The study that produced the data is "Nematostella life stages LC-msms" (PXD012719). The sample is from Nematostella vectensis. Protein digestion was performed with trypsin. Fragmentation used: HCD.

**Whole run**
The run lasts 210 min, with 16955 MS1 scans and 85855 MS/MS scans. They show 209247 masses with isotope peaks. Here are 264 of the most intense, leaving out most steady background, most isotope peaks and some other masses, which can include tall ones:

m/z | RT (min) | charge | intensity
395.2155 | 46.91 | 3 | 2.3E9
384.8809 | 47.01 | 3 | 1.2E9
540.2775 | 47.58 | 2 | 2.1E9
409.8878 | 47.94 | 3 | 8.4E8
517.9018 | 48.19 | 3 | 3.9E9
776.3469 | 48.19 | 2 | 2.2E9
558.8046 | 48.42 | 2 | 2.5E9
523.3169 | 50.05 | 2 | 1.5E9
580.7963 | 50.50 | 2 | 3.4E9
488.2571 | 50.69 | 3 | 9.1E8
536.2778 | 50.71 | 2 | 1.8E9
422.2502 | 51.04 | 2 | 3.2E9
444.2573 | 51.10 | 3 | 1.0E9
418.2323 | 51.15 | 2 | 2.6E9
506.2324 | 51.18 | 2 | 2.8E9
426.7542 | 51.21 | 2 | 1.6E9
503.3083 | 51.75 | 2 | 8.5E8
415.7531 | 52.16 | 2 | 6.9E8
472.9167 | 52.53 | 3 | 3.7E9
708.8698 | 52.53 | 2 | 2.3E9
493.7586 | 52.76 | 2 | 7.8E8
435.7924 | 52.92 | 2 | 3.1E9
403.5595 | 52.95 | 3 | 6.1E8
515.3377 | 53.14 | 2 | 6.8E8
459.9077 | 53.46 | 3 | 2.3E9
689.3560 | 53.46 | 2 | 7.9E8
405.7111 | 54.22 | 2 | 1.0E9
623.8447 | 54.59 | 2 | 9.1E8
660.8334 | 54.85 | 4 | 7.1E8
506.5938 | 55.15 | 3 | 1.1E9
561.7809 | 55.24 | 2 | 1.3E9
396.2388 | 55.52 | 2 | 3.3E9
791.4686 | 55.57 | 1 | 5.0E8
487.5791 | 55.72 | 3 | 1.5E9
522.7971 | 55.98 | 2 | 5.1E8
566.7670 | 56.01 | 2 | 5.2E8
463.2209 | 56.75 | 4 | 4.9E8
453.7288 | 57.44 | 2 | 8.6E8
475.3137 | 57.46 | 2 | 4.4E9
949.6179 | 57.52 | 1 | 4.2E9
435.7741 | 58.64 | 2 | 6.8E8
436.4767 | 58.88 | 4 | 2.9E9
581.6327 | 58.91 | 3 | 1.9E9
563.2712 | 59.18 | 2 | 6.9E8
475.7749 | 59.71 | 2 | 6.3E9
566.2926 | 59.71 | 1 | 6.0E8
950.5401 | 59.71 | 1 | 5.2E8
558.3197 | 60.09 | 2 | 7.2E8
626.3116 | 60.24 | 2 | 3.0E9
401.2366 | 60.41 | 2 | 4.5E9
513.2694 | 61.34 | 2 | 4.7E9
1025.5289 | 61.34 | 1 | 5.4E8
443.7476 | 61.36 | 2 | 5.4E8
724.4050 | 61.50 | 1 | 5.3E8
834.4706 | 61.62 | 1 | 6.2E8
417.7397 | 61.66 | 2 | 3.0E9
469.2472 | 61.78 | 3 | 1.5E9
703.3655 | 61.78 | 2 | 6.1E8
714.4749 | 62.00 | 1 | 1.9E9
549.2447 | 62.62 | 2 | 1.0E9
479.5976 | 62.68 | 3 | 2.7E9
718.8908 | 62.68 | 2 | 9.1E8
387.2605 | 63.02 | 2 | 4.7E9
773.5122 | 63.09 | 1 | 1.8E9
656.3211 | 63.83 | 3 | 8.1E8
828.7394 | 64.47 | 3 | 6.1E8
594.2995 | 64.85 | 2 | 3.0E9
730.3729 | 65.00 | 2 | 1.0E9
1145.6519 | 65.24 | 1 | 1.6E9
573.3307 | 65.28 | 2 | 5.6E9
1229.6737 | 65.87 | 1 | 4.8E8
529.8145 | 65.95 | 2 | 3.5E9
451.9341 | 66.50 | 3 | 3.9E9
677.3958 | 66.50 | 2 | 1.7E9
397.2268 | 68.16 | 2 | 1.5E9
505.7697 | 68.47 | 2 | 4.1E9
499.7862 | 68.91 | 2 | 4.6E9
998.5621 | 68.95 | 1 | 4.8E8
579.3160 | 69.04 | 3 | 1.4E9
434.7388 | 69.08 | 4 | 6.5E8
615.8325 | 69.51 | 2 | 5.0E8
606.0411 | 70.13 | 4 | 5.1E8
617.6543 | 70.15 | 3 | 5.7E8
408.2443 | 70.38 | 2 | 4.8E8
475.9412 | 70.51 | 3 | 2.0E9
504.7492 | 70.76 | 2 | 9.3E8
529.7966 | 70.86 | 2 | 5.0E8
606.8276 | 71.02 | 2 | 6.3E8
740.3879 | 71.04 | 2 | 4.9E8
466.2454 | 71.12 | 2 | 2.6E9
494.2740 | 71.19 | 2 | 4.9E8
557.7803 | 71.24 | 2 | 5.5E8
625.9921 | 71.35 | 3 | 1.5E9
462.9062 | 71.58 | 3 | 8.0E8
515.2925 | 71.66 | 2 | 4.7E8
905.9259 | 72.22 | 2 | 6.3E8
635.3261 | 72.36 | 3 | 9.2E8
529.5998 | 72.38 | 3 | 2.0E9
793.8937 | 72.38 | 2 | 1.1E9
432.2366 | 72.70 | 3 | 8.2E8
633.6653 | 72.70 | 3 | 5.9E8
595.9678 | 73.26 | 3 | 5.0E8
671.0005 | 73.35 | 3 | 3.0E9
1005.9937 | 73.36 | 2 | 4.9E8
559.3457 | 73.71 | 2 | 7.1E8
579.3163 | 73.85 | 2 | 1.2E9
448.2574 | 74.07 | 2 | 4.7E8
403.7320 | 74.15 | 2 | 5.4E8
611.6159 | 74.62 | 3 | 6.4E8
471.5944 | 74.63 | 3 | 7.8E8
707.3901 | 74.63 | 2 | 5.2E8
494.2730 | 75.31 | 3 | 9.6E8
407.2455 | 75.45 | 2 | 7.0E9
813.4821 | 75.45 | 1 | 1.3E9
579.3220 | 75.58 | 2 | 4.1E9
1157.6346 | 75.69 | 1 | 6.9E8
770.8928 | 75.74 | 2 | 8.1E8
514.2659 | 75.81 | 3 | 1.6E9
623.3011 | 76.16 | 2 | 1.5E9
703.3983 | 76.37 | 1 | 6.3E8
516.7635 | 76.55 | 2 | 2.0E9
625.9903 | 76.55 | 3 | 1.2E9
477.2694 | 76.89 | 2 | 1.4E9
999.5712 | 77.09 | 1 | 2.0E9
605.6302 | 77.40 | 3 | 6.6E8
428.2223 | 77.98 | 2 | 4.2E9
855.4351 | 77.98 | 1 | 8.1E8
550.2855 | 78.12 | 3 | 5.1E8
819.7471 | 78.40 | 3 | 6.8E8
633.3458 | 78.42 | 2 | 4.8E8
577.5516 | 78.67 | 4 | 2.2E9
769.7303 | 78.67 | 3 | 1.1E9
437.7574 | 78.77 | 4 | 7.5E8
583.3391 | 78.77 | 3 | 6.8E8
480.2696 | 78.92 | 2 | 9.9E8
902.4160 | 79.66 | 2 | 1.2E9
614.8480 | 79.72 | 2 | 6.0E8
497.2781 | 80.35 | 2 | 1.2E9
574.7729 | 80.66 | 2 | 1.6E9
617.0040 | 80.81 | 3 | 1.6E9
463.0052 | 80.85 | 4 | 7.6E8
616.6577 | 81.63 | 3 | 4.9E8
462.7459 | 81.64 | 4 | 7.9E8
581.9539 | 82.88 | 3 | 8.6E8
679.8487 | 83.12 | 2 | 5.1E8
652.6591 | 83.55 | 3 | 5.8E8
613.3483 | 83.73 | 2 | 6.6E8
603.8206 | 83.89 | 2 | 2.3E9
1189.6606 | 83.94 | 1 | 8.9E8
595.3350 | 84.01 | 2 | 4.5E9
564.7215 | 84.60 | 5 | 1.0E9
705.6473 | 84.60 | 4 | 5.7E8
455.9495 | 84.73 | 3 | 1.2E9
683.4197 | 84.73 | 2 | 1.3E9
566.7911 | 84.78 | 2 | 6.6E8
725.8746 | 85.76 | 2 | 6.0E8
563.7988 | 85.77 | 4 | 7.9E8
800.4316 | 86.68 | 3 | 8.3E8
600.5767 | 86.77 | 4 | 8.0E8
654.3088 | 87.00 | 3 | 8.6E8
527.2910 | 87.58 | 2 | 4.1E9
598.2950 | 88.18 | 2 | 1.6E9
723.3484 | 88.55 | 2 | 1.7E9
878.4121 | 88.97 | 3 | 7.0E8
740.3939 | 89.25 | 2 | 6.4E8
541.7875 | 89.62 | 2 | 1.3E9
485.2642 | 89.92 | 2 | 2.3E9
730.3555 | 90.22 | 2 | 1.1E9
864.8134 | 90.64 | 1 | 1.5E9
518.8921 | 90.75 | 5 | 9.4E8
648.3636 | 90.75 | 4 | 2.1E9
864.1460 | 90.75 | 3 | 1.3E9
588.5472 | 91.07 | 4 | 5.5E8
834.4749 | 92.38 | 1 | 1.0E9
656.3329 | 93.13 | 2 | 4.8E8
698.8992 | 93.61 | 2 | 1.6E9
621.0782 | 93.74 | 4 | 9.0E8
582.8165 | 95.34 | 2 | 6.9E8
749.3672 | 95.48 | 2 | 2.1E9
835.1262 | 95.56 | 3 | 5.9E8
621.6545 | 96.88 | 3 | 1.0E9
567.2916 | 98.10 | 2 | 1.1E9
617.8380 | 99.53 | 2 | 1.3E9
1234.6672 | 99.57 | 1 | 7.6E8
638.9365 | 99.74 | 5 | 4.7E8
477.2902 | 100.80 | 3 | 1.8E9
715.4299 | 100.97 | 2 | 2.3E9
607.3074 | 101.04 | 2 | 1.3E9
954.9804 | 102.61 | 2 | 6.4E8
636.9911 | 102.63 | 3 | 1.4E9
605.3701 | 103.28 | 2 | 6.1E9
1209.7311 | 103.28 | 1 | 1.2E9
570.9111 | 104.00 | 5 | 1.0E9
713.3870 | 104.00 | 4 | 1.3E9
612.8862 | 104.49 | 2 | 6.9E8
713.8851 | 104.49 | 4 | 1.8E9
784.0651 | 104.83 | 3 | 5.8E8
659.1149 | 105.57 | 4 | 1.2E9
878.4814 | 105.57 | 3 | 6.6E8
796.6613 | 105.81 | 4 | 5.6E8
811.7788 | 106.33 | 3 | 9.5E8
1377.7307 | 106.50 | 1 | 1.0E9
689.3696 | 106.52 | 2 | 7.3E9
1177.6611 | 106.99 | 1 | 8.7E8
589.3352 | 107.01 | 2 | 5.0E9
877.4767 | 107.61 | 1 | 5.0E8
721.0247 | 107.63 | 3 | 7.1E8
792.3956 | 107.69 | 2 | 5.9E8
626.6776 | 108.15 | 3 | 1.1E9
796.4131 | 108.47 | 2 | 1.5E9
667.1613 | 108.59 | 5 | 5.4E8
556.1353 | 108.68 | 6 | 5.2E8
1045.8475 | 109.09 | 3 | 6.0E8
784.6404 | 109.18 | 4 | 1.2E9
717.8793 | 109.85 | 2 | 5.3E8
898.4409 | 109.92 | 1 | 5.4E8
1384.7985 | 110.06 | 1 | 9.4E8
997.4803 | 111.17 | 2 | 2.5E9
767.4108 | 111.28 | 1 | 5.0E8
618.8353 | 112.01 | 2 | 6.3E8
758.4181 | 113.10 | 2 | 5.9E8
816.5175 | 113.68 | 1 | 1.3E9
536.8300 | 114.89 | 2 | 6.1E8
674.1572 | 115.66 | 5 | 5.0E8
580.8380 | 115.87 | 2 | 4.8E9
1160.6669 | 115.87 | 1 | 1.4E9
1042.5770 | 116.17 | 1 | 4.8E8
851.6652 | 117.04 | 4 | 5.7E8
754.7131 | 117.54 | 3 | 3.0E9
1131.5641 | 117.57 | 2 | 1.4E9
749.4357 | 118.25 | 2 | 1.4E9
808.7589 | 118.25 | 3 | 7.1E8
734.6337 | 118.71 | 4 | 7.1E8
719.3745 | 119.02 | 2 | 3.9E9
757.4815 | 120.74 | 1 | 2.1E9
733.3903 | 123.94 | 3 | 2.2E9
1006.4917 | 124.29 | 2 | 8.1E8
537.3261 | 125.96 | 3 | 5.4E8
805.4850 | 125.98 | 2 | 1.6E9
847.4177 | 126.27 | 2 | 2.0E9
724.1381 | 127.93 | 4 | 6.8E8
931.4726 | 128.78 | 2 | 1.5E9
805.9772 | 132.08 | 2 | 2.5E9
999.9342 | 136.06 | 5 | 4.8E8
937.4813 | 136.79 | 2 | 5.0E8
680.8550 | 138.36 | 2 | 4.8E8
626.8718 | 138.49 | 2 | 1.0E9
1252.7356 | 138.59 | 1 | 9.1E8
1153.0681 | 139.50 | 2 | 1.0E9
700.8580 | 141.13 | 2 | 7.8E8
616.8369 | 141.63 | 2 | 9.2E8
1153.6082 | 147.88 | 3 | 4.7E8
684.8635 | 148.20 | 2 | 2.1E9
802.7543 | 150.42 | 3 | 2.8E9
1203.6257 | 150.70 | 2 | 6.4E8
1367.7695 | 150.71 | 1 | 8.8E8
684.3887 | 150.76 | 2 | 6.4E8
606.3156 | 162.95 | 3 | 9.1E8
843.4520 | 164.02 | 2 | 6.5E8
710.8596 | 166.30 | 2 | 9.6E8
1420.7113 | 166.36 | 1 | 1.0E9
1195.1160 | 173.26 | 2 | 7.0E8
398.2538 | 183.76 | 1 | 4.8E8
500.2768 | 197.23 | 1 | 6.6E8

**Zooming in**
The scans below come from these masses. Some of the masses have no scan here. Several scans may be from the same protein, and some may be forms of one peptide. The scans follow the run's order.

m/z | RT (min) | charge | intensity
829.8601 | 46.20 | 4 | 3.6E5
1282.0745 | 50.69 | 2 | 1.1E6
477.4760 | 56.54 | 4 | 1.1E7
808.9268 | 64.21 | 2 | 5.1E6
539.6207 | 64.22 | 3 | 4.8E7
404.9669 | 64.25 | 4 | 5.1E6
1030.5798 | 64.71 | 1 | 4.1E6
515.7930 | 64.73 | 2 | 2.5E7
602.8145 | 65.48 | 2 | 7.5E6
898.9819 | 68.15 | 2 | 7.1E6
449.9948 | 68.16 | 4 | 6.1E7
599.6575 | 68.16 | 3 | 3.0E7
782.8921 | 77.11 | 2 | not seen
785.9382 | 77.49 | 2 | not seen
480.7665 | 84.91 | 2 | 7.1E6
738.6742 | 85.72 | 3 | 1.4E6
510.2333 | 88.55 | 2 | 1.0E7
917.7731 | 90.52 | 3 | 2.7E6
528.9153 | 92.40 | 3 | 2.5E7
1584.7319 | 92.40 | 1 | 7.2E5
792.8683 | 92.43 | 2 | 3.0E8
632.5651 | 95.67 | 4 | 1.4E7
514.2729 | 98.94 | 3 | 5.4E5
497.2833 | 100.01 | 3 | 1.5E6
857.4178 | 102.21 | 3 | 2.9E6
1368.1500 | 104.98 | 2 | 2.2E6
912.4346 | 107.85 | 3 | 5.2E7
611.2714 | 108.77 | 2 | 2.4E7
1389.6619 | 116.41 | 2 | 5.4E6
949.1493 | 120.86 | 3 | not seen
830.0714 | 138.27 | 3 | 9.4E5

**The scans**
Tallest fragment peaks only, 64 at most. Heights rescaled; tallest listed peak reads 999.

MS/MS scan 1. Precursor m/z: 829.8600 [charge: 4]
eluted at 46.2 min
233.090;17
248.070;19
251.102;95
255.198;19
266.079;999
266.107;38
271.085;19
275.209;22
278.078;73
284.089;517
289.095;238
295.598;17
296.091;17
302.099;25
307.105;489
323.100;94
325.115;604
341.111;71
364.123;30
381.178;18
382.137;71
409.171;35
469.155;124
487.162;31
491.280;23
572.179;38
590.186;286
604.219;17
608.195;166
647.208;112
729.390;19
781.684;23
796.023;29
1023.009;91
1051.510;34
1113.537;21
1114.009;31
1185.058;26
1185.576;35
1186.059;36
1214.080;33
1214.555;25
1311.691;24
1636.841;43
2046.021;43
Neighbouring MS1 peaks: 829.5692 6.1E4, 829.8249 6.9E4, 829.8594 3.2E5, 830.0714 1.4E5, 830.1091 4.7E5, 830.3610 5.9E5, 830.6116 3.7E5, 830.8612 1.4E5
Ion assignments: none
Potential peptides: none found

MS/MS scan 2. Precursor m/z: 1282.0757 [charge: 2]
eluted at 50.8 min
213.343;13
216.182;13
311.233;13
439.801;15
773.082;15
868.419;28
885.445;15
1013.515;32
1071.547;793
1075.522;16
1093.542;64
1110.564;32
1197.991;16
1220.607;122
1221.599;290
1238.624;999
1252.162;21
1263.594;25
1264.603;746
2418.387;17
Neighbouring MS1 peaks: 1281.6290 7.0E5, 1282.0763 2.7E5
Ion assignments: none
Potential peptides: no peptide assigned

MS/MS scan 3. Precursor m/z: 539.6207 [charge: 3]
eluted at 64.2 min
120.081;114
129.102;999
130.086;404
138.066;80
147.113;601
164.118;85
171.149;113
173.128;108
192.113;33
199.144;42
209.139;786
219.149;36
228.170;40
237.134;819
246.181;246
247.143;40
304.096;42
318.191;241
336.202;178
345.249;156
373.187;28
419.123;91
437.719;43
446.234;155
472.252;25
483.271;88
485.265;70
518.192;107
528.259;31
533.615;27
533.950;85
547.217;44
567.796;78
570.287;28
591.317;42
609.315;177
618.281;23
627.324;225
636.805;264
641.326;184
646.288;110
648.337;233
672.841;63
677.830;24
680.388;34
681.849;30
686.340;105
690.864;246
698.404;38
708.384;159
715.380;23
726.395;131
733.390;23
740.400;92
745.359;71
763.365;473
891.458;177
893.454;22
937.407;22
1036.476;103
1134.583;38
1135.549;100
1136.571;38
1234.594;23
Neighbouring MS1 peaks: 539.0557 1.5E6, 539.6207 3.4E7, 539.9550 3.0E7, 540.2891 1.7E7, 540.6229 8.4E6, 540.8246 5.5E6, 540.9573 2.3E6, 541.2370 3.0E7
Ion assignments:
y1 +K 147.113
y2 +V 246.181
y3 +V 345.249
y3^2 173.128
y5 +MD 591.317
y6 +G 648.337
y7 +D 763.365
y8 +K 891.458
y8^2 446.234
y11 +GSV 1134.583
y11^2 567.796
y12^2 +F 641.326
y13^2 +V 690.864
y14^2 +V 740.400
b2 +HV 237.134
b3 +V 336.202
b4 +F 483.271
b6 +GS 627.324
b7 +V 726.395
b9^2 +KD 485.265
b12^2 +GMD 636.805
b13^2 +V 686.340
y1-H2O 129.102
y1-NH3 130.086
y2-H2O 228.170
y7-H2O 745.359
y8-NH3^2 437.719
b3-H2O 318.191
b6-H2O 609.315
b7-H2O 708.384
b11-H2O^2 570.287
b13-NH3^2 677.830
a2 209.139
precursor-H2O^3 533.615
precursor-NH3^3 533.950
internal-VV-CO 171.149
internal-VV 199.144
internal-VF-CO 219.149
internal-VF 247.143
internal-DGM 304.096
internal-DGMD 419.123
imm. F 120.081
Potential peptides:
- HVVFGSVKDGMDVVK (prob. 99%)
Protein: Peptidyl-prolyl cis-trans isomerase (NEMVEDRAFT_v1g237586, A7SXN2)

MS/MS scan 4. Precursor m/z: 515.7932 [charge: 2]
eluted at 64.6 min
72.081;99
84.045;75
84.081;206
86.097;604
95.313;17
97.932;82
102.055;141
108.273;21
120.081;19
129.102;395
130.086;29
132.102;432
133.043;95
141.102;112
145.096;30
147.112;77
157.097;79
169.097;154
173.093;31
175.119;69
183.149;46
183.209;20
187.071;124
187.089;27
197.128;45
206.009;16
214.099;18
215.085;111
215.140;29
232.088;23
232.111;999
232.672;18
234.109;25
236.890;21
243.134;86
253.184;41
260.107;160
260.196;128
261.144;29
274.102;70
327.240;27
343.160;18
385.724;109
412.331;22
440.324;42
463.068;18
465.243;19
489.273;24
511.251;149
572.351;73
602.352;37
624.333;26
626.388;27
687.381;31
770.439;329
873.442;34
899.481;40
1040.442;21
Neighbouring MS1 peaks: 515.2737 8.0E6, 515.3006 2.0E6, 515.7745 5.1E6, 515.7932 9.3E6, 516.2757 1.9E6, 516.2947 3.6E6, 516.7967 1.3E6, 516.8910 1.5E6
Ion assignments:
y1 +L 132.102
y2 +E 261.144
b3 +KVV 327.240
b4 +I 440.324
b6 +AD 626.388
b8 +SG 770.439
b8^2 385.724
b9 +E 899.481
y2-H2O 243.134
a4 412.331
internal-ADS 274.102
imm. V 72.081
imm. E-H2O 84.045
imm. K-NH3 84.081
imm. L/I 86.097
imm. E 102.055
Potential peptides:
- KVVIADSGEL (prob. 99%)
Protein: Peptidyl-prolyl cis-trans isomerase (NEMVEDRAFT_v1g237586, A7SXN2)

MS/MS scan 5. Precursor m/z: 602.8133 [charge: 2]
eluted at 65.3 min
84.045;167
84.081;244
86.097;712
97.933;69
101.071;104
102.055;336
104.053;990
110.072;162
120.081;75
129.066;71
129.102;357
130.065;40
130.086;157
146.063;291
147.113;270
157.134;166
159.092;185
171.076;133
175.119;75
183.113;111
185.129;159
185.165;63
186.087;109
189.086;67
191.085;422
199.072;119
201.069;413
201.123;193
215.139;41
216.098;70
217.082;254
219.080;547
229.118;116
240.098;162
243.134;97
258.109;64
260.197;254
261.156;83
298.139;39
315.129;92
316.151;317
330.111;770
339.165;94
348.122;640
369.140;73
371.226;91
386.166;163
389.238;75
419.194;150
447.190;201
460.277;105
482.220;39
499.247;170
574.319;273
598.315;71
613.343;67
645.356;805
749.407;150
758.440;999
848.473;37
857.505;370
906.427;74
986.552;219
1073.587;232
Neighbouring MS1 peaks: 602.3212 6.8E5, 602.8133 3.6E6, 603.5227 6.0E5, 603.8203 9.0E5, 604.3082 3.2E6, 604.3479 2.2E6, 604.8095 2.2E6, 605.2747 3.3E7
Ion assignments:
y1 +K 147.113
y2 +I 260.197
y3 +E 389.238
y4 +A 460.277
y5 +N 574.319
y6 +A 645.356
y7 +I 758.440
y8 +V 857.505
y9 +E 986.552
y10 +S 1073.587
b2 +MS 219.080
b3 +E 348.122
b4 +V 447.190
y1-H2O 129.102
y1-NH3 130.086
y3-H2O 371.226
b2-H2O 201.069
b3-H2O 330.111
a2 191.085
a4 419.194
internal-IA-CO 157.134
internal-IA 185.129
internal-AN 186.087
internal-SE-CO 189.086
internal-SE-H2O 199.072
internal-EV-CO 201.123
internal-EI-CO 215.139
internal-SE 217.082
internal-EV 229.118
internal-EI 243.134
internal-SEV-H2O 298.139
internal-NAE 315.129
internal-SEV 316.151
internal-ANAE 386.166
imm. E-H2O 84.045
imm. K-NH3 84.081
imm. L/I 86.097
imm. E 102.055
imm. M 104.053
Potential peptides:
- MSEVIANAEIK (prob. 99%)
Protein: EF-hand domain-containing protein (NEMVEDRAFT_v1g247152, A7SSK5)

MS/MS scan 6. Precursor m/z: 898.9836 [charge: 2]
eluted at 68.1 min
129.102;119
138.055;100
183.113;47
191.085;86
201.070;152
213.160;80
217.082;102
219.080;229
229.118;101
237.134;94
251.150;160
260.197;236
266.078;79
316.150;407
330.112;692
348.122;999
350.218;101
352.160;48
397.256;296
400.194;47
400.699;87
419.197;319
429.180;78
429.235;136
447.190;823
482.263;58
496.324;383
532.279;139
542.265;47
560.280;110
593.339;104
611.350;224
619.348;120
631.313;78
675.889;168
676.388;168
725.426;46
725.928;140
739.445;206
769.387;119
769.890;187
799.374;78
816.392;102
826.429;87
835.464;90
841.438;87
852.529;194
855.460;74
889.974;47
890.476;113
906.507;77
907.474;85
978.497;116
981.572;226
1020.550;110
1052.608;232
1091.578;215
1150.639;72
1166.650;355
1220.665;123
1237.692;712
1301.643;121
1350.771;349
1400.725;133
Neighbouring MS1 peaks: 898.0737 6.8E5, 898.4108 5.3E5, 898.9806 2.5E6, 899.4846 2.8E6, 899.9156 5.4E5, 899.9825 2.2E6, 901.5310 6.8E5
Relative to scan 5, the neutral mass is about 592.34 Da heavier. The peaks in common include that scan's b2, b3, b4 and y2. Shifted by that mass: scan 5's y1 to 739.445 (y6 here), y3 to 981.572 (y8 here), y4 to 1052.608 (y9 here), y5 to 1166.650 (y10 here), y6 to 1237.692 (y11 here).
Ion assignments:
y2 +IK 260.197
y3 +H 397.256
y4 +V 496.324
y5 +D 611.350
y6 +K 739.445
y7 +I 852.529
y8 +E 981.572
y9 +A 1052.608
y10 +N 1166.650
y11 +A 1237.692
y11^2 619.348
y12 +I 1350.771
y12^2 675.889
y13^2 +V 725.426
b2 +MS 219.080
b3 +E 348.122
b4 +V 447.190
b5 +I 560.280
b6 +A 631.313
b8 +NA 816.392
b12 1301.643
b14^2 +VH 769.387
y1-H2O 129.102
y5-H2O 593.339
y11-NH3 1220.665
b2-H2O 201.070
b3-H2O 330.112
b4-H2O 429.180
b5-H2O 542.265
a2 191.085
a4 419.197
a5 532.279
precursor-H2O^2 889.974
precursor-NH3^2 890.476
internal-VI 213.160
internal-SE 217.082
internal-EV 229.118
internal-VH 237.134
internal-HI 251.150
internal-SEV 316.150
internal-VHI 350.218
internal-DVH 352.160
internal-SEVI 429.235
y12^2 M+1 676.388
b14^2 M+1 769.890
Potential peptides:
- MSEVIANAEIKDVHIK (prob. 99%)
Protein: EF-hand domain-containing protein (NEMVEDRAFT_v1g247152, A7SSK5)

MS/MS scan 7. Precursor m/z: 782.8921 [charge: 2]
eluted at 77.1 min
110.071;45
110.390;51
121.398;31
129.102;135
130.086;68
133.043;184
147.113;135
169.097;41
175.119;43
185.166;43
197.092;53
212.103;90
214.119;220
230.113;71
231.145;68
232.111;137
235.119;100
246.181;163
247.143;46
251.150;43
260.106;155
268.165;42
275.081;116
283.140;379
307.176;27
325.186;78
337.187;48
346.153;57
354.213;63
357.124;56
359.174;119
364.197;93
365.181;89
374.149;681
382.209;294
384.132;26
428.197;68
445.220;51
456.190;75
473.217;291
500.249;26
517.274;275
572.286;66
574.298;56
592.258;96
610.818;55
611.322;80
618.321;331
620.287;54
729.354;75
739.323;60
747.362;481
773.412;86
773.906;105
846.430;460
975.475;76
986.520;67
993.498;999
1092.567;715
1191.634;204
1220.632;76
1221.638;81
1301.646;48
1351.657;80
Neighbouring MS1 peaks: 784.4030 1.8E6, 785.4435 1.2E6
Ion assignments:
y1 +R 175.119
y5 517.274
y6 +T 618.321
y7 +E 747.362
y8 +V 846.430
y9 +F 993.498
y10 +V 1092.567
y11 +V 1191.634
y12 +C(cam) 1351.657
b2 +VN 214.119
b3 +C(cam) 374.149
b4 +V 473.217
b5 +V 572.286
y5-NH3 500.249
y7-H2O 729.354
y7-H2O^2 365.181
b2-NH3 197.092
b3-NH3 357.124
b4-NH3 456.190
a3 346.153
a4 445.220
internal-C(cam)V-CO 232.111
internal-VF 247.143
internal-C(cam)V 260.106
internal-NC(cam) 275.081
internal-C(cam)VV 359.174
imm. C(cam) 133.043
Potential peptides:
- VNC(cam)VVFVETPTSGR (prob. 99%)
Protein: UspA domain-containing protein (NEMVEDRAFT_v1g211421, A7SFD3)

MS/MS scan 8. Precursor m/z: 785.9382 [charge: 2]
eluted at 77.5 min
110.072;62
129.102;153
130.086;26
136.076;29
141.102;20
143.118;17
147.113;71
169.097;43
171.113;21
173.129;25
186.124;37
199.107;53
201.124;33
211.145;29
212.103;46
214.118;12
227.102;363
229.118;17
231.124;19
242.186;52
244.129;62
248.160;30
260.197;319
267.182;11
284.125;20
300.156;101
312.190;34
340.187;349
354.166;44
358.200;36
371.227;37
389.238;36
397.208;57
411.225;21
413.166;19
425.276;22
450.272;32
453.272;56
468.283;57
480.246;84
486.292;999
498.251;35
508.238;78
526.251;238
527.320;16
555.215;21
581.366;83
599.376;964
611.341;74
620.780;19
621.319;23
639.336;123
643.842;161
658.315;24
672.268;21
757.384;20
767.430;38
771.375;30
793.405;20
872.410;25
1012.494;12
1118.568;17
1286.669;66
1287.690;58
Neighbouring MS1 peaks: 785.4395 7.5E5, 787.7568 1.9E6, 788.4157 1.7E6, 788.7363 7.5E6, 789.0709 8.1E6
Ion assignments:
y1 +K 147.113
y11 1286.669
y11^2 643.842
b2 +GL 171.113
y1-H2O 129.102
y1-NH3 130.086
a2 143.118
Potential peptides:
- GLIPAMQDEVIKQK via the M+1 peak (prob. 35%)
- DIEARQKIDIELK (prob. 5%)
Protein: EF-hand domain-containing protein (NEMVEDRAFT_v1g247152, A7SSK5), if the peptide is right

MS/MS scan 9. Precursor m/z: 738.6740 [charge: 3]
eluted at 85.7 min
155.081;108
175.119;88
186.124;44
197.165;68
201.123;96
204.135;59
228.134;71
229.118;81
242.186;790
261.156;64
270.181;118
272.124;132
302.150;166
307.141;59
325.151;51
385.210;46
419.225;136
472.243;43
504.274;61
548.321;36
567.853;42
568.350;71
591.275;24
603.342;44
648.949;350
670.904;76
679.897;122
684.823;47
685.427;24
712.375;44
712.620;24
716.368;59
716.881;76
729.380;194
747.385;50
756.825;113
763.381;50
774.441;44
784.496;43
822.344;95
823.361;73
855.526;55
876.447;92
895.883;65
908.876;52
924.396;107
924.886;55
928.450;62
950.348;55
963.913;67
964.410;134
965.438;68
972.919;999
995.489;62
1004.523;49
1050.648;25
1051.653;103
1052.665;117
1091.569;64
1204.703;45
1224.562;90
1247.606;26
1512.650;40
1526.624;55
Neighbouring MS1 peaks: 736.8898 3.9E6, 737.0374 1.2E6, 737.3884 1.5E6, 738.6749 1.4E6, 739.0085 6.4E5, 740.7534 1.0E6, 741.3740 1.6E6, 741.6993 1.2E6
Ion assignments:
y2 +GK 204.135
y3 +G 261.156
y5 +GT 419.225
y7 +GD 591.275
y10 +FTR 995.489
y13 +GGD 1224.562
y15 +C(cam)Q 1512.650
y15^2 756.825
y16^2 +M 822.344
y17^2 +F 895.883
y18^2 +G 924.396
y19^2 +P 972.919
y19^3 648.949
b2 +(cam)-VI 270.181
y2-H2O 186.124
y19-H2O^2 963.913
y19-NH3^2 964.410
a2 242.186
internal-PG 155.081
internal-PGF 302.150
Potential peptides:
- (cam)-VIPGFMC(cam)QGGDFTRGDGTGGK (prob. 65%)
Protein: Peptidyl-prolyl cis-trans isomerase (NEMVEDRAFT_v1g237586, A7SXN2), if the peptide is right

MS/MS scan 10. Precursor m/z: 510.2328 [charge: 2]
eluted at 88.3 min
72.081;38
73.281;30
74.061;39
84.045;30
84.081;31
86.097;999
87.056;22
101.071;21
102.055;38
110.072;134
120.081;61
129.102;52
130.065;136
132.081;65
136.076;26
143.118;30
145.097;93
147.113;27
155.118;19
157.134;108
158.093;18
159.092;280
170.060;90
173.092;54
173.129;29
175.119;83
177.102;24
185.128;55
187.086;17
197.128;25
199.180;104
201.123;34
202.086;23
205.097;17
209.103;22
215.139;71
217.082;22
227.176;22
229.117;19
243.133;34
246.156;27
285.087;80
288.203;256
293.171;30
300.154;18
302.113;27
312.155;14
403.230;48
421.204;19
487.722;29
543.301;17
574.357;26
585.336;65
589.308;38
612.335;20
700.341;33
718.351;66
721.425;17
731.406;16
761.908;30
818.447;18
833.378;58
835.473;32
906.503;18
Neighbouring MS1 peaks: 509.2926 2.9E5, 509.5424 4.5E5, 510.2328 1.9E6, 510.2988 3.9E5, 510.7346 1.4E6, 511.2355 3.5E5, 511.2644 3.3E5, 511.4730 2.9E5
Ion assignments:
y1 +R 175.119
y2 +L 288.203
y3 +D 403.230
y4 +W 589.308
y5 +E 718.351
y6 +D 833.378
b2 +WD 302.113
y1-NH3 158.093
y5-H2O 700.341
internal-DL-CO 201.123
internal-DL 229.117
imm. E-H2O 84.045
imm. L/I 86.097
imm. E 102.055
imm. W 159.092
Potential peptides:
- WDEWDLR (prob. 99%)
Protein: EF-hand domain-containing protein (NEMVEDRAFT_v1g247152, A7SSK5)

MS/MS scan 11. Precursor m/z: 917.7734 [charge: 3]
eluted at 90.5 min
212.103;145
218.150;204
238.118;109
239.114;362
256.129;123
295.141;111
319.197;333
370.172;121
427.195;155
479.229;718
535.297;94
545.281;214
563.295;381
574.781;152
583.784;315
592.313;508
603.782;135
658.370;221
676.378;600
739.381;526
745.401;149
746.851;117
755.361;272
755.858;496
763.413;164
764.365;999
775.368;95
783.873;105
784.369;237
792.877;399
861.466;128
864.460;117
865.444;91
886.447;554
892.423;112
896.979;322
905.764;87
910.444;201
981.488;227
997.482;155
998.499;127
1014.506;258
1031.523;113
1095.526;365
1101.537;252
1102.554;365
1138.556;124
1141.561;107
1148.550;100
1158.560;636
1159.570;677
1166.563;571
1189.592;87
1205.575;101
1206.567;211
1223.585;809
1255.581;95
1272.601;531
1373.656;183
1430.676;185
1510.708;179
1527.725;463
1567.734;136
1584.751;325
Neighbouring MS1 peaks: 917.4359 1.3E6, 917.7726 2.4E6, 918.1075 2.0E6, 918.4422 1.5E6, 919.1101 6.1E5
Ion assignments:
y2 +AK 218.150
y3 +T 319.197
y4 +C(cam) 479.229
y5 +L 592.313
y6 +F 739.381
y7 +F 886.447
y8 +Q 1014.506
y9 +S 1101.537
y10 +G 1158.560
y11 +N 1272.601
y12 +T 1373.656
y13 +G 1430.676
y14 +P 1527.725
y14^2 764.365
y15 +G 1584.751
y15^2 792.877
b2 +HT 239.114
b6 563.295
b7 +L 676.378
b8 +S 763.413
b9 +M(ox) 910.444
b10 +A 981.488
b11 +N 1095.526
b12 +A 1166.563
b12^2 583.784
b13 +G 1223.585
y8-NH3 997.482
y11-NH3 1255.581
y14-NH3 1510.708
y14-H2O^2 755.361
y14-NH3^2 755.858
y15-NH3 1567.734
y15-H2O^2 783.873
y15-NH3^2 784.369
b6-H2O 545.281
b7-H2O 658.370
b8-H2O 745.401
b11-CH4SO 1031.523
b12-H2O 1148.550
b12-H2O^2 574.781
b13-H2O 1205.575
b13-NH3 1206.567
b13-NH3^2 603.782
a6 535.297
internal-GPG 212.103
internal-TGP-H2O 238.118
internal-TGP 256.129
internal-PGTN 370.172
internal-PGTNG 427.195
y10 M+1 1159.570
Potential peptides:
- HTGPGILSM(ox)ANAGPGTNGSQFFLC(cam)TAK via the M+1 peak (prob. 99%)
Protein: Peptidyl-prolyl cis-trans isomerase (NEMVEDRAFT_v1g237586, A7SXN2)

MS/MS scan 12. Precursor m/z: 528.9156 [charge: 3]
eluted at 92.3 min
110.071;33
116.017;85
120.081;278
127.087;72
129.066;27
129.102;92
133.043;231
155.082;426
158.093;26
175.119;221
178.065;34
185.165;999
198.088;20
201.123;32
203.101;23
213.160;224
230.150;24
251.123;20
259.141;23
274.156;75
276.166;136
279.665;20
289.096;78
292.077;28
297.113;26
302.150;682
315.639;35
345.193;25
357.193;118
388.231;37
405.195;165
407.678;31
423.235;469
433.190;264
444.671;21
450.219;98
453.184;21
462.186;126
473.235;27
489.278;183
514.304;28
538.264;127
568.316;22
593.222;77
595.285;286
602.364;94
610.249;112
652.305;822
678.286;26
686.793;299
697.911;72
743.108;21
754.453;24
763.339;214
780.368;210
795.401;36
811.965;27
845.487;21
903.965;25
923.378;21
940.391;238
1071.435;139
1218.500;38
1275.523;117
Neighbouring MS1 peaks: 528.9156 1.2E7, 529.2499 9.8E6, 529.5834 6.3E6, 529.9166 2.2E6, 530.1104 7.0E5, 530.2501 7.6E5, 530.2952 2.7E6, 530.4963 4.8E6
Ion assignments:
y1 +R 175.119
y2 +T 276.166
y3 +F 423.235
y4 +D 538.264
y5 +G 595.285
y6 +G 652.305
y7 +Q 780.368
y8 +C(cam) 940.391
y9 +M 1071.435
y10 +F 1218.500
y11 +G 1275.523
y12^2 +P 686.793
b2 +VI 213.160
b5 +PGF 514.304
y1-NH3 158.093
y2-NH3 259.141
y7-NH3 763.339
y8-NH3 923.378
y8-NH3^2 462.186
y12-NH3^2 678.286
a2 185.165
internal-PG-CO 127.087
internal-PG 155.082
internal-C(cam)Q 289.096
internal-MC(cam) 292.077
internal-PGF 302.150
internal-PGFM 433.190
internal-PGFMC(cam) 593.222
imm. F 120.081
imm. C(cam) 133.043
Potential peptides:
- VIPGFMC(cam)QGGDFTR (prob. 99%)
Protein: Peptidyl-prolyl cis-trans isomerase (NEMVEDRAFT_v1g237586, A7SXN2)

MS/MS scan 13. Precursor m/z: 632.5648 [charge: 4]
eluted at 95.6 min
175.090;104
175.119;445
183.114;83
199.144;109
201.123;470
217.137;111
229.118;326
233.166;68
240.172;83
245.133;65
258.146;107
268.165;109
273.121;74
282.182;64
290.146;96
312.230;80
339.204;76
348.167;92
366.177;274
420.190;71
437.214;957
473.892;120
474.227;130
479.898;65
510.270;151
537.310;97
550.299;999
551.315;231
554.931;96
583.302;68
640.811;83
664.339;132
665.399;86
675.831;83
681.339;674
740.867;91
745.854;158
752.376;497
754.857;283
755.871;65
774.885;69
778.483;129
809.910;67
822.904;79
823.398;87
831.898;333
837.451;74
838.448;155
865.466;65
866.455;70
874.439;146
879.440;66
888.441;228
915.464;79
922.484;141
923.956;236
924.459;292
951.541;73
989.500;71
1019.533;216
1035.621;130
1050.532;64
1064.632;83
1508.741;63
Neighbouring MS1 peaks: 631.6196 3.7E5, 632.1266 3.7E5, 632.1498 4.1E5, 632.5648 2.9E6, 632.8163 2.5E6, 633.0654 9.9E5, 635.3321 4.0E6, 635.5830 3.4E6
Ion assignments:
y1 +R 175.119
y2 +D 290.146
y4 +LF 550.299
y5 +M 681.339
y6 +A 752.376
y7 +L 865.466
y8 +G 922.484
y9 +P 1019.533
y9^2 510.270
b2 +DL 229.118
b3 +H 366.177
b4 +A 437.214
b6 +NI 664.339
b9 +KEE 1050.532
b11^2 +YH 675.831
b12^3 +S 479.898
b13^2 +A 754.857
b15^2 +PG 831.898
b15^3 554.931
b16^2 +L 888.441
b17^2 +A 923.956
y2-NH3 273.121
y3-NH3 420.190
b3-H2O 348.167
b13-H2O^2 745.854
b16-H2O^2 879.440
a2 201.123
internal-ML-CO 217.137
internal-ML 245.133
internal-KE 258.146
internal-PGL 268.165
internal-APGL 339.204
b17^2 M+1 924.459
Potential peptides:
- DLHANIKEEYHSAPGLAMLFDR (prob. 99%)
Protein: EF-hand domain-containing protein (NEMVEDRAFT_v1g247152, A7SSK5)

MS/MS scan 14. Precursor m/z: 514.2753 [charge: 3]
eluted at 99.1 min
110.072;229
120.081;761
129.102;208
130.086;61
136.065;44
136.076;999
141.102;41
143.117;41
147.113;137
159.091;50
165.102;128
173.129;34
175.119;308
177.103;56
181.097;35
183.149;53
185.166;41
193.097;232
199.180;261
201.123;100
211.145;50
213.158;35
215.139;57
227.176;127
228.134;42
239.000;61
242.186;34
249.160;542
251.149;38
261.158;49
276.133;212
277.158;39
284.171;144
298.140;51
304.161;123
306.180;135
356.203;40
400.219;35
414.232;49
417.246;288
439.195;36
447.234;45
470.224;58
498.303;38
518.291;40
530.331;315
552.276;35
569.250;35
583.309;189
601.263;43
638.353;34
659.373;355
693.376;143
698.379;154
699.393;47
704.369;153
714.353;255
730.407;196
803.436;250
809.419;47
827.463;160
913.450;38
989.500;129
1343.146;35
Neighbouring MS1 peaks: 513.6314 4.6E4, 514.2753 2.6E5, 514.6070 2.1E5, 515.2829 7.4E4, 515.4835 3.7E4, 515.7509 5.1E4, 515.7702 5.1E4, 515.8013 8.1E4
Ion assignments:
y1 +R 175.119
y2 +E 304.161
y3 +I 417.246
y4 +I 530.331
y5 +E 659.373
y6 +A 730.407
y7 +P 827.463
y7^2 414.232
b2 +IP 211.145
b6 583.309
b7 +M 714.353
y3-NH3 400.219
a2 183.149
internal-PAE 298.140
internal-PLGSD 470.224
internal-PLGSDM 601.263
Potential peptides:
- IPLGSDMPAEIIER (prob. 99%)
Protein: UspA domain-containing protein (NEMVEDRAFT_v1g211421, A7SFD3)

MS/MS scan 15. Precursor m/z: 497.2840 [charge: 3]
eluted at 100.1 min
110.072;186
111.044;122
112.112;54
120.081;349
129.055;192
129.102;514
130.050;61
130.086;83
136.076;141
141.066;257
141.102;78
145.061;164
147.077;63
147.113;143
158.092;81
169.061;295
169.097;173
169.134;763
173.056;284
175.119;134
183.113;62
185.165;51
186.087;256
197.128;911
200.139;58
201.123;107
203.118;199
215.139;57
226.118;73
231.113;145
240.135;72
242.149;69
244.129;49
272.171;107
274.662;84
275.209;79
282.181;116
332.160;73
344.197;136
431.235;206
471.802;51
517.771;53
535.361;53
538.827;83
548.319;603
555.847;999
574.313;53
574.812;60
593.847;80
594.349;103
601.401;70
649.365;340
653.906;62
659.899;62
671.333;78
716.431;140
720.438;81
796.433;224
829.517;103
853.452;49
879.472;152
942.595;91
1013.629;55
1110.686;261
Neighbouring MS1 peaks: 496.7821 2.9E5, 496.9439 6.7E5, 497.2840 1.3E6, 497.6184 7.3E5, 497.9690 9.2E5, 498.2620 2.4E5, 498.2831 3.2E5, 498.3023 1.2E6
Ion assignments: none
Potential peptides: unidentified

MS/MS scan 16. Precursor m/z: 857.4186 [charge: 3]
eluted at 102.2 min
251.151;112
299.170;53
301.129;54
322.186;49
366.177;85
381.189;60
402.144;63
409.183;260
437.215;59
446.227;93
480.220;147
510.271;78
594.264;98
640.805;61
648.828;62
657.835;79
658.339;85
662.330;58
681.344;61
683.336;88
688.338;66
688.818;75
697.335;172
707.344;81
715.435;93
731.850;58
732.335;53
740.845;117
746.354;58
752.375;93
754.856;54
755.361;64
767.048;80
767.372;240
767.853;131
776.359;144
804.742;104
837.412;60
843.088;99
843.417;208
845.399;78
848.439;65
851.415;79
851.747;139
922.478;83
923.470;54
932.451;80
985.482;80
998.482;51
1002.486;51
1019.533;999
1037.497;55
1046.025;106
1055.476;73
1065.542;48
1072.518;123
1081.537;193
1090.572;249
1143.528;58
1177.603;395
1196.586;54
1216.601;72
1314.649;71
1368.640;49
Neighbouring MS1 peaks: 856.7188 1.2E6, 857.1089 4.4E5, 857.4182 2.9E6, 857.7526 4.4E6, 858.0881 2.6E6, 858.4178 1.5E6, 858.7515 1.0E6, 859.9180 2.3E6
Compared with scan 13, this peptide measures about 43.00 Da heavier. The peaks in common include scan 13's y5, y6, y8, y9 and y9^2. Moved by the same mass, divided by the ion's charge: that scan's b3 to 409.183, b4 to 480.220, b6 to 707.344, b11^2 to 697.335, b13^2 to 776.359.
Ion assignments:
y3 +FDR 437.215
y5 +ML 681.344
y6 +A 752.375
y8 +GL 922.478
y9 +P 1019.533
y9^2 510.271
y10 +A 1090.572
y11 +S 1177.603
y12 +H 1314.649
y12^2 657.835
y16^2 932.451
y18^2 +NI 1046.025
y19^2 +A 1081.537
y20^3 +H 767.048
y21^3 +L 804.742
b3 +(carb)-DLH 409.183
b4 +A 480.220
b5 +N 594.264
b6 +I 707.344
b11^2 697.335
b12^2 +S 740.845
b13^2 +A 776.359
y7-NH3 848.439
y12-H2O^2 648.828
y18-NH3^2 1037.497
b11-NH3^2 688.818
b12-NH3^2 732.335
b13-NH3^2 767.853
a3 381.189
precursor-H2O^3 851.415
precursor-NH3^3 851.747
internal-LH 251.151
internal-ANI 299.170
internal-YH 301.129
internal-LHA 322.186
y12^2 M+1 658.339
Potential peptides:
- (carb)-DLHANIKEEYHSAPGLAMLFDR (prob. 75%)
Protein: EF-hand domain-containing protein (NEMVEDRAFT_v1g247152, A7SSK5), if the peptide is right

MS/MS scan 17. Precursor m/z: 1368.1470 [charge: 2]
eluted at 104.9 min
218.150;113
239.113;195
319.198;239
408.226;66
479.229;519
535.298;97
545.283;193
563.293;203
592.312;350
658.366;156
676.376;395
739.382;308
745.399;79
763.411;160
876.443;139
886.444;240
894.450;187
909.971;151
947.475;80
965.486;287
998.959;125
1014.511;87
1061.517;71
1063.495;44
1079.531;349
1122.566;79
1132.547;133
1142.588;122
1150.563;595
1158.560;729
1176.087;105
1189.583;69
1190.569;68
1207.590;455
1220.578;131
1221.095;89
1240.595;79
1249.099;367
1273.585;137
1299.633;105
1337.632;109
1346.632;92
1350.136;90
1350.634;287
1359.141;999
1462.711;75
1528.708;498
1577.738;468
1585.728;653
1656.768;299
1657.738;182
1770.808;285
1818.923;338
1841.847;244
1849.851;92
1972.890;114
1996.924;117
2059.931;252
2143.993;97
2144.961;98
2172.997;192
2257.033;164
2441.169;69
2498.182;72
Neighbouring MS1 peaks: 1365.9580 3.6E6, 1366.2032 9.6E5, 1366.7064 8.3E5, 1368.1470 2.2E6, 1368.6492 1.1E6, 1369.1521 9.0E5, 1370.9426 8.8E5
Ion assignments:
y2 +AK 218.150
y3 +T 319.198
y4 +C(cam) 479.229
y5 +L 592.312
y6 +F 739.382
y7 +F 886.444
y8 +Q 1014.511
y10 +GS 1158.560
y11 +N(deam) 1273.585
y14 +PGT 1528.708
y15 +G 1585.728
y16 +A 1656.768
y17 +N 1770.808
y18 +A 1841.847
y19 +M 1972.890
y20 +S 2059.931
y21 +L 2172.997
y24^2 +PGI 1220.578
y25^2 +G 1249.099
b2 +HT 239.113
b6 563.293
b7 +L 676.376
b8 +S 763.411
b9 +M 894.450
b10 +A 965.486
b11 +N 1079.531
b12 +A 1150.563
b13 +G 1207.590
b16 +PGT 1462.711
b17 +N(deam) 1577.738
b20 +GSQ 1849.851
b21 +F 1996.924
b21^2 998.959
b22 +F 2143.993
y25-NH3^2 1240.595
b6-H2O 545.283
b7-H2O 658.366
b8-H2O 745.399
b9-H2O 876.443
b10-H2O 947.475
b11-H2O 1061.517
b12-H2O 1132.547
b13-H2O 1189.583
b13-NH3 1190.569
b22-H2O^2 1063.495
a6 535.298
a12 1122.566
precursor-H2O^2 1359.141
internal-FFL 408.226
Potential peptides:
- HTGPGILSMANAGPGTN(deam)GSQFFLC(cam)TAK (prob. 99%)
Protein: Peptidyl-prolyl cis-trans isomerase (NEMVEDRAFT_v1g237586, A7SXN2)

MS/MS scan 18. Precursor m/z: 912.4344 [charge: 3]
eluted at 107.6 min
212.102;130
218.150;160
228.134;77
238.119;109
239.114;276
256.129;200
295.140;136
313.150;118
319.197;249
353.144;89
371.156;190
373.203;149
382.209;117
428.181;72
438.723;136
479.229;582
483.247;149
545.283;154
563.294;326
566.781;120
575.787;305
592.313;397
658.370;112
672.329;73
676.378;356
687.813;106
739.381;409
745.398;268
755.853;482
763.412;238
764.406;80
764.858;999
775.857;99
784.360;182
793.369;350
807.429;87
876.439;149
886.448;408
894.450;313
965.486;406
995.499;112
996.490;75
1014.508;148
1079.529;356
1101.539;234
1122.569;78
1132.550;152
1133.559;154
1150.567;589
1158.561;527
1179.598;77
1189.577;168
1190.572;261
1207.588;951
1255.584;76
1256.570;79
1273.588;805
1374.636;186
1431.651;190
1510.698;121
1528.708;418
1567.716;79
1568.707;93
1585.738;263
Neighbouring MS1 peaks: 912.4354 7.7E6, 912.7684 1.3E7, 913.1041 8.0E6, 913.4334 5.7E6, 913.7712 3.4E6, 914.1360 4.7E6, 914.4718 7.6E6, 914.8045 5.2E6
The same neutral mass as scan 17, in a different charge state, but 3 min later. The peaks in common include scan 17's y5, y6, y7, y8, y10, y11, y14 and y15.
Ion assignments:
y2 +AK 218.150
y3 +T 319.197
y4 +C(cam) 479.229
y5 +L 592.313
y6 +F 739.381
y7 +F 886.448
y8 +Q 1014.508
y9 +S 1101.539
y10 +G 1158.561
y11 +N(deam) 1273.588
y12 +T 1374.636
y13 +G 1431.651
y14 +P 1528.708
y14^2 764.858
y15 +G 1585.738
y15^2 793.369
b2 +HT 239.114
b6 563.294
b7 +L 676.378
b8 +S 763.412
b8^2 382.209
b9 +M 894.450
b10 +A 965.486
b10^2 483.247
b11 +N 1079.529
b12 +A 1150.567
b12^2 575.787
b13 +G 1207.588
y8-H2O 996.490
y11-H2O 1255.584
y11-NH3 1256.570
y14-H2O 1510.698
y14-H2O^2 755.853
y15-H2O 1567.716
y15-NH3 1568.707
y15-H2O^2 784.360
b6-H2O 545.283
b7-H2O 658.370
b8-H2O 745.398
b8-H2O^2 373.203
b9-H2O 876.439
b9-H2O^2 438.723
b12-H2O 1132.550
b12-H2O^2 566.781
b13-H2O 1189.577
b13-NH3 1190.572
b15-H2O^2 672.329
a12 1122.569
a13 1179.598
internal-GPG 212.102
internal-TGP-H2O 238.119
internal-TGP 256.129
internal-TGPG 313.150
internal-PGTN(deam) 371.156
internal-PGTN(deam)G 428.181
b12-H2O M+1 1133.559
Potential peptides:
- HTGPGILSMANAGPGTN(deam)GSQFFLC(cam)TAK (prob. 99%)
Protein: Peptidyl-prolyl cis-trans isomerase (NEMVEDRAFT_v1g237586, A7SXN2)

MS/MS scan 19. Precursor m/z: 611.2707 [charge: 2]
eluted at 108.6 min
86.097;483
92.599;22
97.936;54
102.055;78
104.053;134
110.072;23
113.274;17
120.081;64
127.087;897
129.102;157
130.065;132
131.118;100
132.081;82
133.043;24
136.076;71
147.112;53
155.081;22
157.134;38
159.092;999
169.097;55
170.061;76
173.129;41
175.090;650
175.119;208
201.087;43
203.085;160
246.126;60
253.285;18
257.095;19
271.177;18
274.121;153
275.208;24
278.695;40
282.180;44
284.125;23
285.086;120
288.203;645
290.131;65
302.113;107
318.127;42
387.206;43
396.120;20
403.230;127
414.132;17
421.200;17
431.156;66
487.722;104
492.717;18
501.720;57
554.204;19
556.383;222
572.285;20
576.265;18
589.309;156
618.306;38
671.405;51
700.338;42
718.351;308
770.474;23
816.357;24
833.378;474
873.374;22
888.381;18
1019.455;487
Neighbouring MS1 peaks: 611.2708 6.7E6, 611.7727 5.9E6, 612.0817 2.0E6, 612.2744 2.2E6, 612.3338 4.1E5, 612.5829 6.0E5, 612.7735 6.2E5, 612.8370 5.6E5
Compared with scan 10, the neutral mass is about 202.08 Da heavier. Shared peaks include that scan's y1, y2, y3, y4, y5 and y6.
Ion assignments:
y1 +R 175.119
y2 +L 288.203
y3 +D 403.230
y4 +W 589.309
y5 +E 718.351
y6 +D 833.378
y7 +W 1019.455
b2 +AM 203.085
y2-NH3 271.177
y4-NH3 572.285
y5-H2O 700.338
y6-NH3 816.357
y7-NH3^2 501.720
a2 175.090
internal-MW-CO 290.131
internal-WD 302.113
internal-MW 318.127
internal-WDE 431.156
imm. L/I 86.097
imm. E 102.055
imm. M 104.053
imm. W 159.092
Potential peptides:
- AMWDEWDLR (prob. 99%)
Protein: EF-hand domain-containing protein (NEMVEDRAFT_v1g247152, A7SSK5)

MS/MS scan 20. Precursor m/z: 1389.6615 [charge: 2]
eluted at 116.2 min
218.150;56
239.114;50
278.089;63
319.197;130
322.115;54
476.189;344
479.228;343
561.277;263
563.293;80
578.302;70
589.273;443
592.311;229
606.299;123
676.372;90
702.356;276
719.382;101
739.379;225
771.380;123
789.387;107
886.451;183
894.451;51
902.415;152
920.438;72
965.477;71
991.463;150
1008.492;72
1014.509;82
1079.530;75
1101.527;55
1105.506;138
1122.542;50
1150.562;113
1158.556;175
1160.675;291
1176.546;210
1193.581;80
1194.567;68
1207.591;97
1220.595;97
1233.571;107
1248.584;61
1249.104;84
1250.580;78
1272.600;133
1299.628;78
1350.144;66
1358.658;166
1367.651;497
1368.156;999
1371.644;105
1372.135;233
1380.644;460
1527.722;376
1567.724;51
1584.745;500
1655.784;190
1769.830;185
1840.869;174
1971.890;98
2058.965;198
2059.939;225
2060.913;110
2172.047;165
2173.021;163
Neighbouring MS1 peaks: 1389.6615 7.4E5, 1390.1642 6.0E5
Relative to scan 18, this peptide measures about 43.03 Da heavier. The peaks in common include that scan's y3, y4, y5, y6, y7, y8, y9 and y10.
Ion assignments:
y2 +AK 218.150
y3 +T 319.197
y4 +C(cam) 479.228
y5 +L 592.311
y6 +F 739.379
y7 +F 886.451
y8 +Q 1014.509
y9 +S 1101.527
y10 +G 1158.556
y11 +N 1272.600
y14 +PGT 1527.722
y15 +G 1584.745
y16 +A 1655.784
y17 +N 1769.830
y18 +A 1840.869
b2 +HT 239.114
b6 563.293
b7 +L 676.372
b12 1194.567
y15-NH3 1567.724
b9-H2O 920.438
b10-H2O 991.463
b11-H2O 1105.506
b12-H2O 1176.546
b13-H2O 1233.571
precursor-H2O^2 1380.644
Potential peptides:
- HTGPGILS(fo)M(ox)ANAGPGTNGSQFFLC(cam)TAK (prob. 70%)
- HTGP(ox)GILS(fo)MANAGPGTNGSQFFLC(cam)TAK (prob. 20%)
Protein: Peptidyl-prolyl cis-trans isomerase (NEMVEDRAFT_v1g237586, A7SXN2)

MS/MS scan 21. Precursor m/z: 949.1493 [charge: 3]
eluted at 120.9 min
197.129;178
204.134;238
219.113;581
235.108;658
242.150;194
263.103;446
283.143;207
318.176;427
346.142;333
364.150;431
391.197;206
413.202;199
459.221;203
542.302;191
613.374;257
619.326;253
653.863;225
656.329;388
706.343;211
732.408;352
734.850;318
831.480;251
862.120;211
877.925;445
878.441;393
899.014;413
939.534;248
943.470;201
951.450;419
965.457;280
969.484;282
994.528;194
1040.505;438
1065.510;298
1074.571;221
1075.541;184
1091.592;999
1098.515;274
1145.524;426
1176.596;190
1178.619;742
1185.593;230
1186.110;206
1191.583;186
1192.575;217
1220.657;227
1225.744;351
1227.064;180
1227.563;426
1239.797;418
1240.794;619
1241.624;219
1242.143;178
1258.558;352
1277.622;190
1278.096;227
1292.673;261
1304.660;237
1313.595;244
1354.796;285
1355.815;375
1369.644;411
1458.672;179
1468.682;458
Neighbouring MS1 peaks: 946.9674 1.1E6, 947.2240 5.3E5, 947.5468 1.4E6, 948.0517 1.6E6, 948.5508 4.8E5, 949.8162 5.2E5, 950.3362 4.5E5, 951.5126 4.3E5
Ion assignments:
y2 +GK 204.134
y3 +N 318.176
y6 +MAV 619.326
y7 +L 732.408
y8 +V 831.480
y9 +Y 994.528
y10 +P 1091.592
y11 +S 1178.619
y12^2 +K 653.863
b2 +DF 263.103
b3 +T 364.150
b15^2 877.925
y10-NH3 1074.571
y21-NH3^2 1176.596
b3-H2O 346.142
b4-H2O 459.221
a2 235.108
precursor-NH3^3 943.470
Potential peptides:
- DFTLDELKEYDGLKSPYVLMAVNGK (prob. 90%)
Protein: Cytochrome b5 heme-binding domain-containing protein (NEMVEDRAFT_v1g87603, A7RN50)

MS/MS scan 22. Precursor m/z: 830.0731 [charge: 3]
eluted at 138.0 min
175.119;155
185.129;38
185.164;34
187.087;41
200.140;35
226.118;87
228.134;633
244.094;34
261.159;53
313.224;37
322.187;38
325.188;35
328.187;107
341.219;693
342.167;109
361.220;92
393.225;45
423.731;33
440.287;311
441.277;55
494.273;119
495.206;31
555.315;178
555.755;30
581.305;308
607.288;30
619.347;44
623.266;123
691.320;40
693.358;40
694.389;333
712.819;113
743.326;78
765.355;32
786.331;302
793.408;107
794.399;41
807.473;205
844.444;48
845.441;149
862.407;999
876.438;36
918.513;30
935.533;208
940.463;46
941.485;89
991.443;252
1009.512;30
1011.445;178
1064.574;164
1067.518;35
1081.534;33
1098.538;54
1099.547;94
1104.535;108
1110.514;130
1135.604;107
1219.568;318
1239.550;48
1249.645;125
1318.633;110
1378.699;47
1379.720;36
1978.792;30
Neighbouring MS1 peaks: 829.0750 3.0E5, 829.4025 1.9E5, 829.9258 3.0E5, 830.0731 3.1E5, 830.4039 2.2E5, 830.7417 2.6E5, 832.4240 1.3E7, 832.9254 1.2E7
Ion assignments:
y1 +R 175.119
y2 +F 322.187
y3 +A 393.225
y4 +T 494.273
y5 +S 581.305
y6 +L 694.389
y7 +L 807.473
y8 +Q 935.533
y9 +E 1064.574
y10 +A 1135.604
y11 +N 1249.645
y12 +E 1378.699
b4 495.206
b5 +Q 623.266
b6 +Y 786.331
b8 +PQ 1011.445
b9 +V 1110.514
b9^2 555.755
b10 +E 1239.550
b12^2 +NA 712.819
y8-NH3 918.513
internal-PQV 325.188
Potential peptides:
- (carb)-WAGHQYPQVENAEQLLSTAFR (prob. 70%)
Protein: EF-hand domain-containing protein (NEMVEDRAFT_v1g247152, A7SSK5), if the peptide is right

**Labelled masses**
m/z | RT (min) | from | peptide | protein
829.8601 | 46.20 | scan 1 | unlabelled | -
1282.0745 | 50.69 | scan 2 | unlabelled | -
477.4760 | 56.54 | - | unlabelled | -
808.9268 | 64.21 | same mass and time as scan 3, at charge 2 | HVVFGSVKDGMDVVK | Peptidyl-prolyl cis-trans isomerase (A7SXN2)
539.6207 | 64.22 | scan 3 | HVVFGSVKDGMDVVK | Peptidyl-prolyl cis-trans isomerase (A7SXN2)
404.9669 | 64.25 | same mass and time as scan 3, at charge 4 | HVVFGSVKDGMDVVK | Peptidyl-prolyl cis-trans isomerase (A7SXN2)
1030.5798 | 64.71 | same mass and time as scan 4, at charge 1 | KVVIADSGEL | Peptidyl-prolyl cis-trans isomerase (A7SXN2)
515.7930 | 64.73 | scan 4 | KVVIADSGEL | Peptidyl-prolyl cis-trans isomerase (A7SXN2)
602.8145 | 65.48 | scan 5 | MSEVIANAEIK | EF-hand domain-containing protein (A7SSK5)
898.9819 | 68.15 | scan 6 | MSEVIANAEIKDVHIK | EF-hand domain-containing protein (A7SSK5)
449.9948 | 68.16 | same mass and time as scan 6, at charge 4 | MSEVIANAEIKDVHIK | EF-hand domain-containing protein (A7SSK5)
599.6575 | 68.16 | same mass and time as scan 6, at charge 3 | MSEVIANAEIKDVHIK | EF-hand domain-containing protein (A7SSK5)
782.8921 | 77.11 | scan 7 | VNC(cam)VVFVETPTSGR | UspA domain-containing protein (A7SFD3)
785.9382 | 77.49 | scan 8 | GLIPAMQDEVIKQK via the M+1 peak (only a guess) | EF-hand domain-containing protein (A7SSK5), if the peptide is right
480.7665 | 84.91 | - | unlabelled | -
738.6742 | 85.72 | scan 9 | (cam)-VIPGFMC(cam)QGGDFTRGDGTGGK (uncertain) | Peptidyl-prolyl cis-trans isomerase (A7SXN2), if the peptide is right
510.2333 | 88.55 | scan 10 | WDEWDLR | EF-hand domain-containing protein (A7SSK5)
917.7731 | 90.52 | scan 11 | HTGPGILSM(ox)ANAGPGTNGSQFFLC(cam)TAK via the M+1 peak | Peptidyl-prolyl cis-trans isomerase (A7SXN2)
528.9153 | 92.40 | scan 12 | VIPGFMC(cam)QGGDFTR | Peptidyl-prolyl cis-trans isomerase (A7SXN2)
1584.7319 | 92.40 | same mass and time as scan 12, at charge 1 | VIPGFMC(cam)QGGDFTR | Peptidyl-prolyl cis-trans isomerase (A7SXN2)
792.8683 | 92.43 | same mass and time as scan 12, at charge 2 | VIPGFMC(cam)QGGDFTR | Peptidyl-prolyl cis-trans isomerase (A7SXN2)
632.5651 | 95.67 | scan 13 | DLHANIKEEYHSAPGLAMLFDR | EF-hand domain-containing protein (A7SSK5)
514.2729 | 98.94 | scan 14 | IPLGSDMPAEIIER | UspA domain-containing protein (A7SFD3)
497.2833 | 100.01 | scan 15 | unlabelled | -
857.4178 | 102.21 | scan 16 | (carb)-DLHANIKEEYHSAPGLAMLFDR (uncertain) | EF-hand domain-containing protein (A7SSK5), if the peptide is right
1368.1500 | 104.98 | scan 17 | HTGPGILSMANAGPGTN(deam)GSQFFLC(cam)TAK | Peptidyl-prolyl cis-trans isomerase (A7SXN2)
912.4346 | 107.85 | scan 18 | HTGPGILSMANAGPGTN(deam)GSQFFLC(cam)TAK | Peptidyl-prolyl cis-trans isomerase (A7SXN2)
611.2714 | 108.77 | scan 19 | AMWDEWDLR | EF-hand domain-containing protein (A7SSK5)
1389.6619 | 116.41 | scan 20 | HTGPGILS(fo)M(ox)ANAGPGTNGSQFFLC(cam)TAK (site uncertain) | Peptidyl-prolyl cis-trans isomerase (A7SXN2)
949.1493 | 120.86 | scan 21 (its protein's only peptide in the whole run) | DFTLDELKEYDGLKSPYVLMAVNGK | Cytochrome b5 heme-binding domain-containing protein (A7RN50) (rests on one peptide)
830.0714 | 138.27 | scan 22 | (carb)-WAGHQYPQVENAEQLLSTAFR (uncertain) | EF-hand domain-containing protein (A7SSK5), if the peptide is right

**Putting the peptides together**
- Scans 3, 4, 11, 12, 17, 18 and 20: 4 peptides of Peptidyl-prolyl cis-trans isomerase (NEMVEDRAFT_v1g237586, A7SXN2). These scans cover residues 55-68, 91-117, 125-139 and 154-163 of its 163 residues. Scan 9 may belong here too.
- Scans 5, 6, 10, 13 and 19: 5 peptides of EF-hand domain-containing protein (NEMVEDRAFT_v1g247152, A7SSK5). These scans cover residues 4-25, 34-49 and 57-65 of its 176 residues. Scans 8, 16 and 22 may belong here too.
- Scans 7 and 14: 2 peptides of UspA domain-containing protein (NEMVEDRAFT_v1g211421, A7SFD3). These scans cover residues 52-65 and 90-103 of its 157 residues.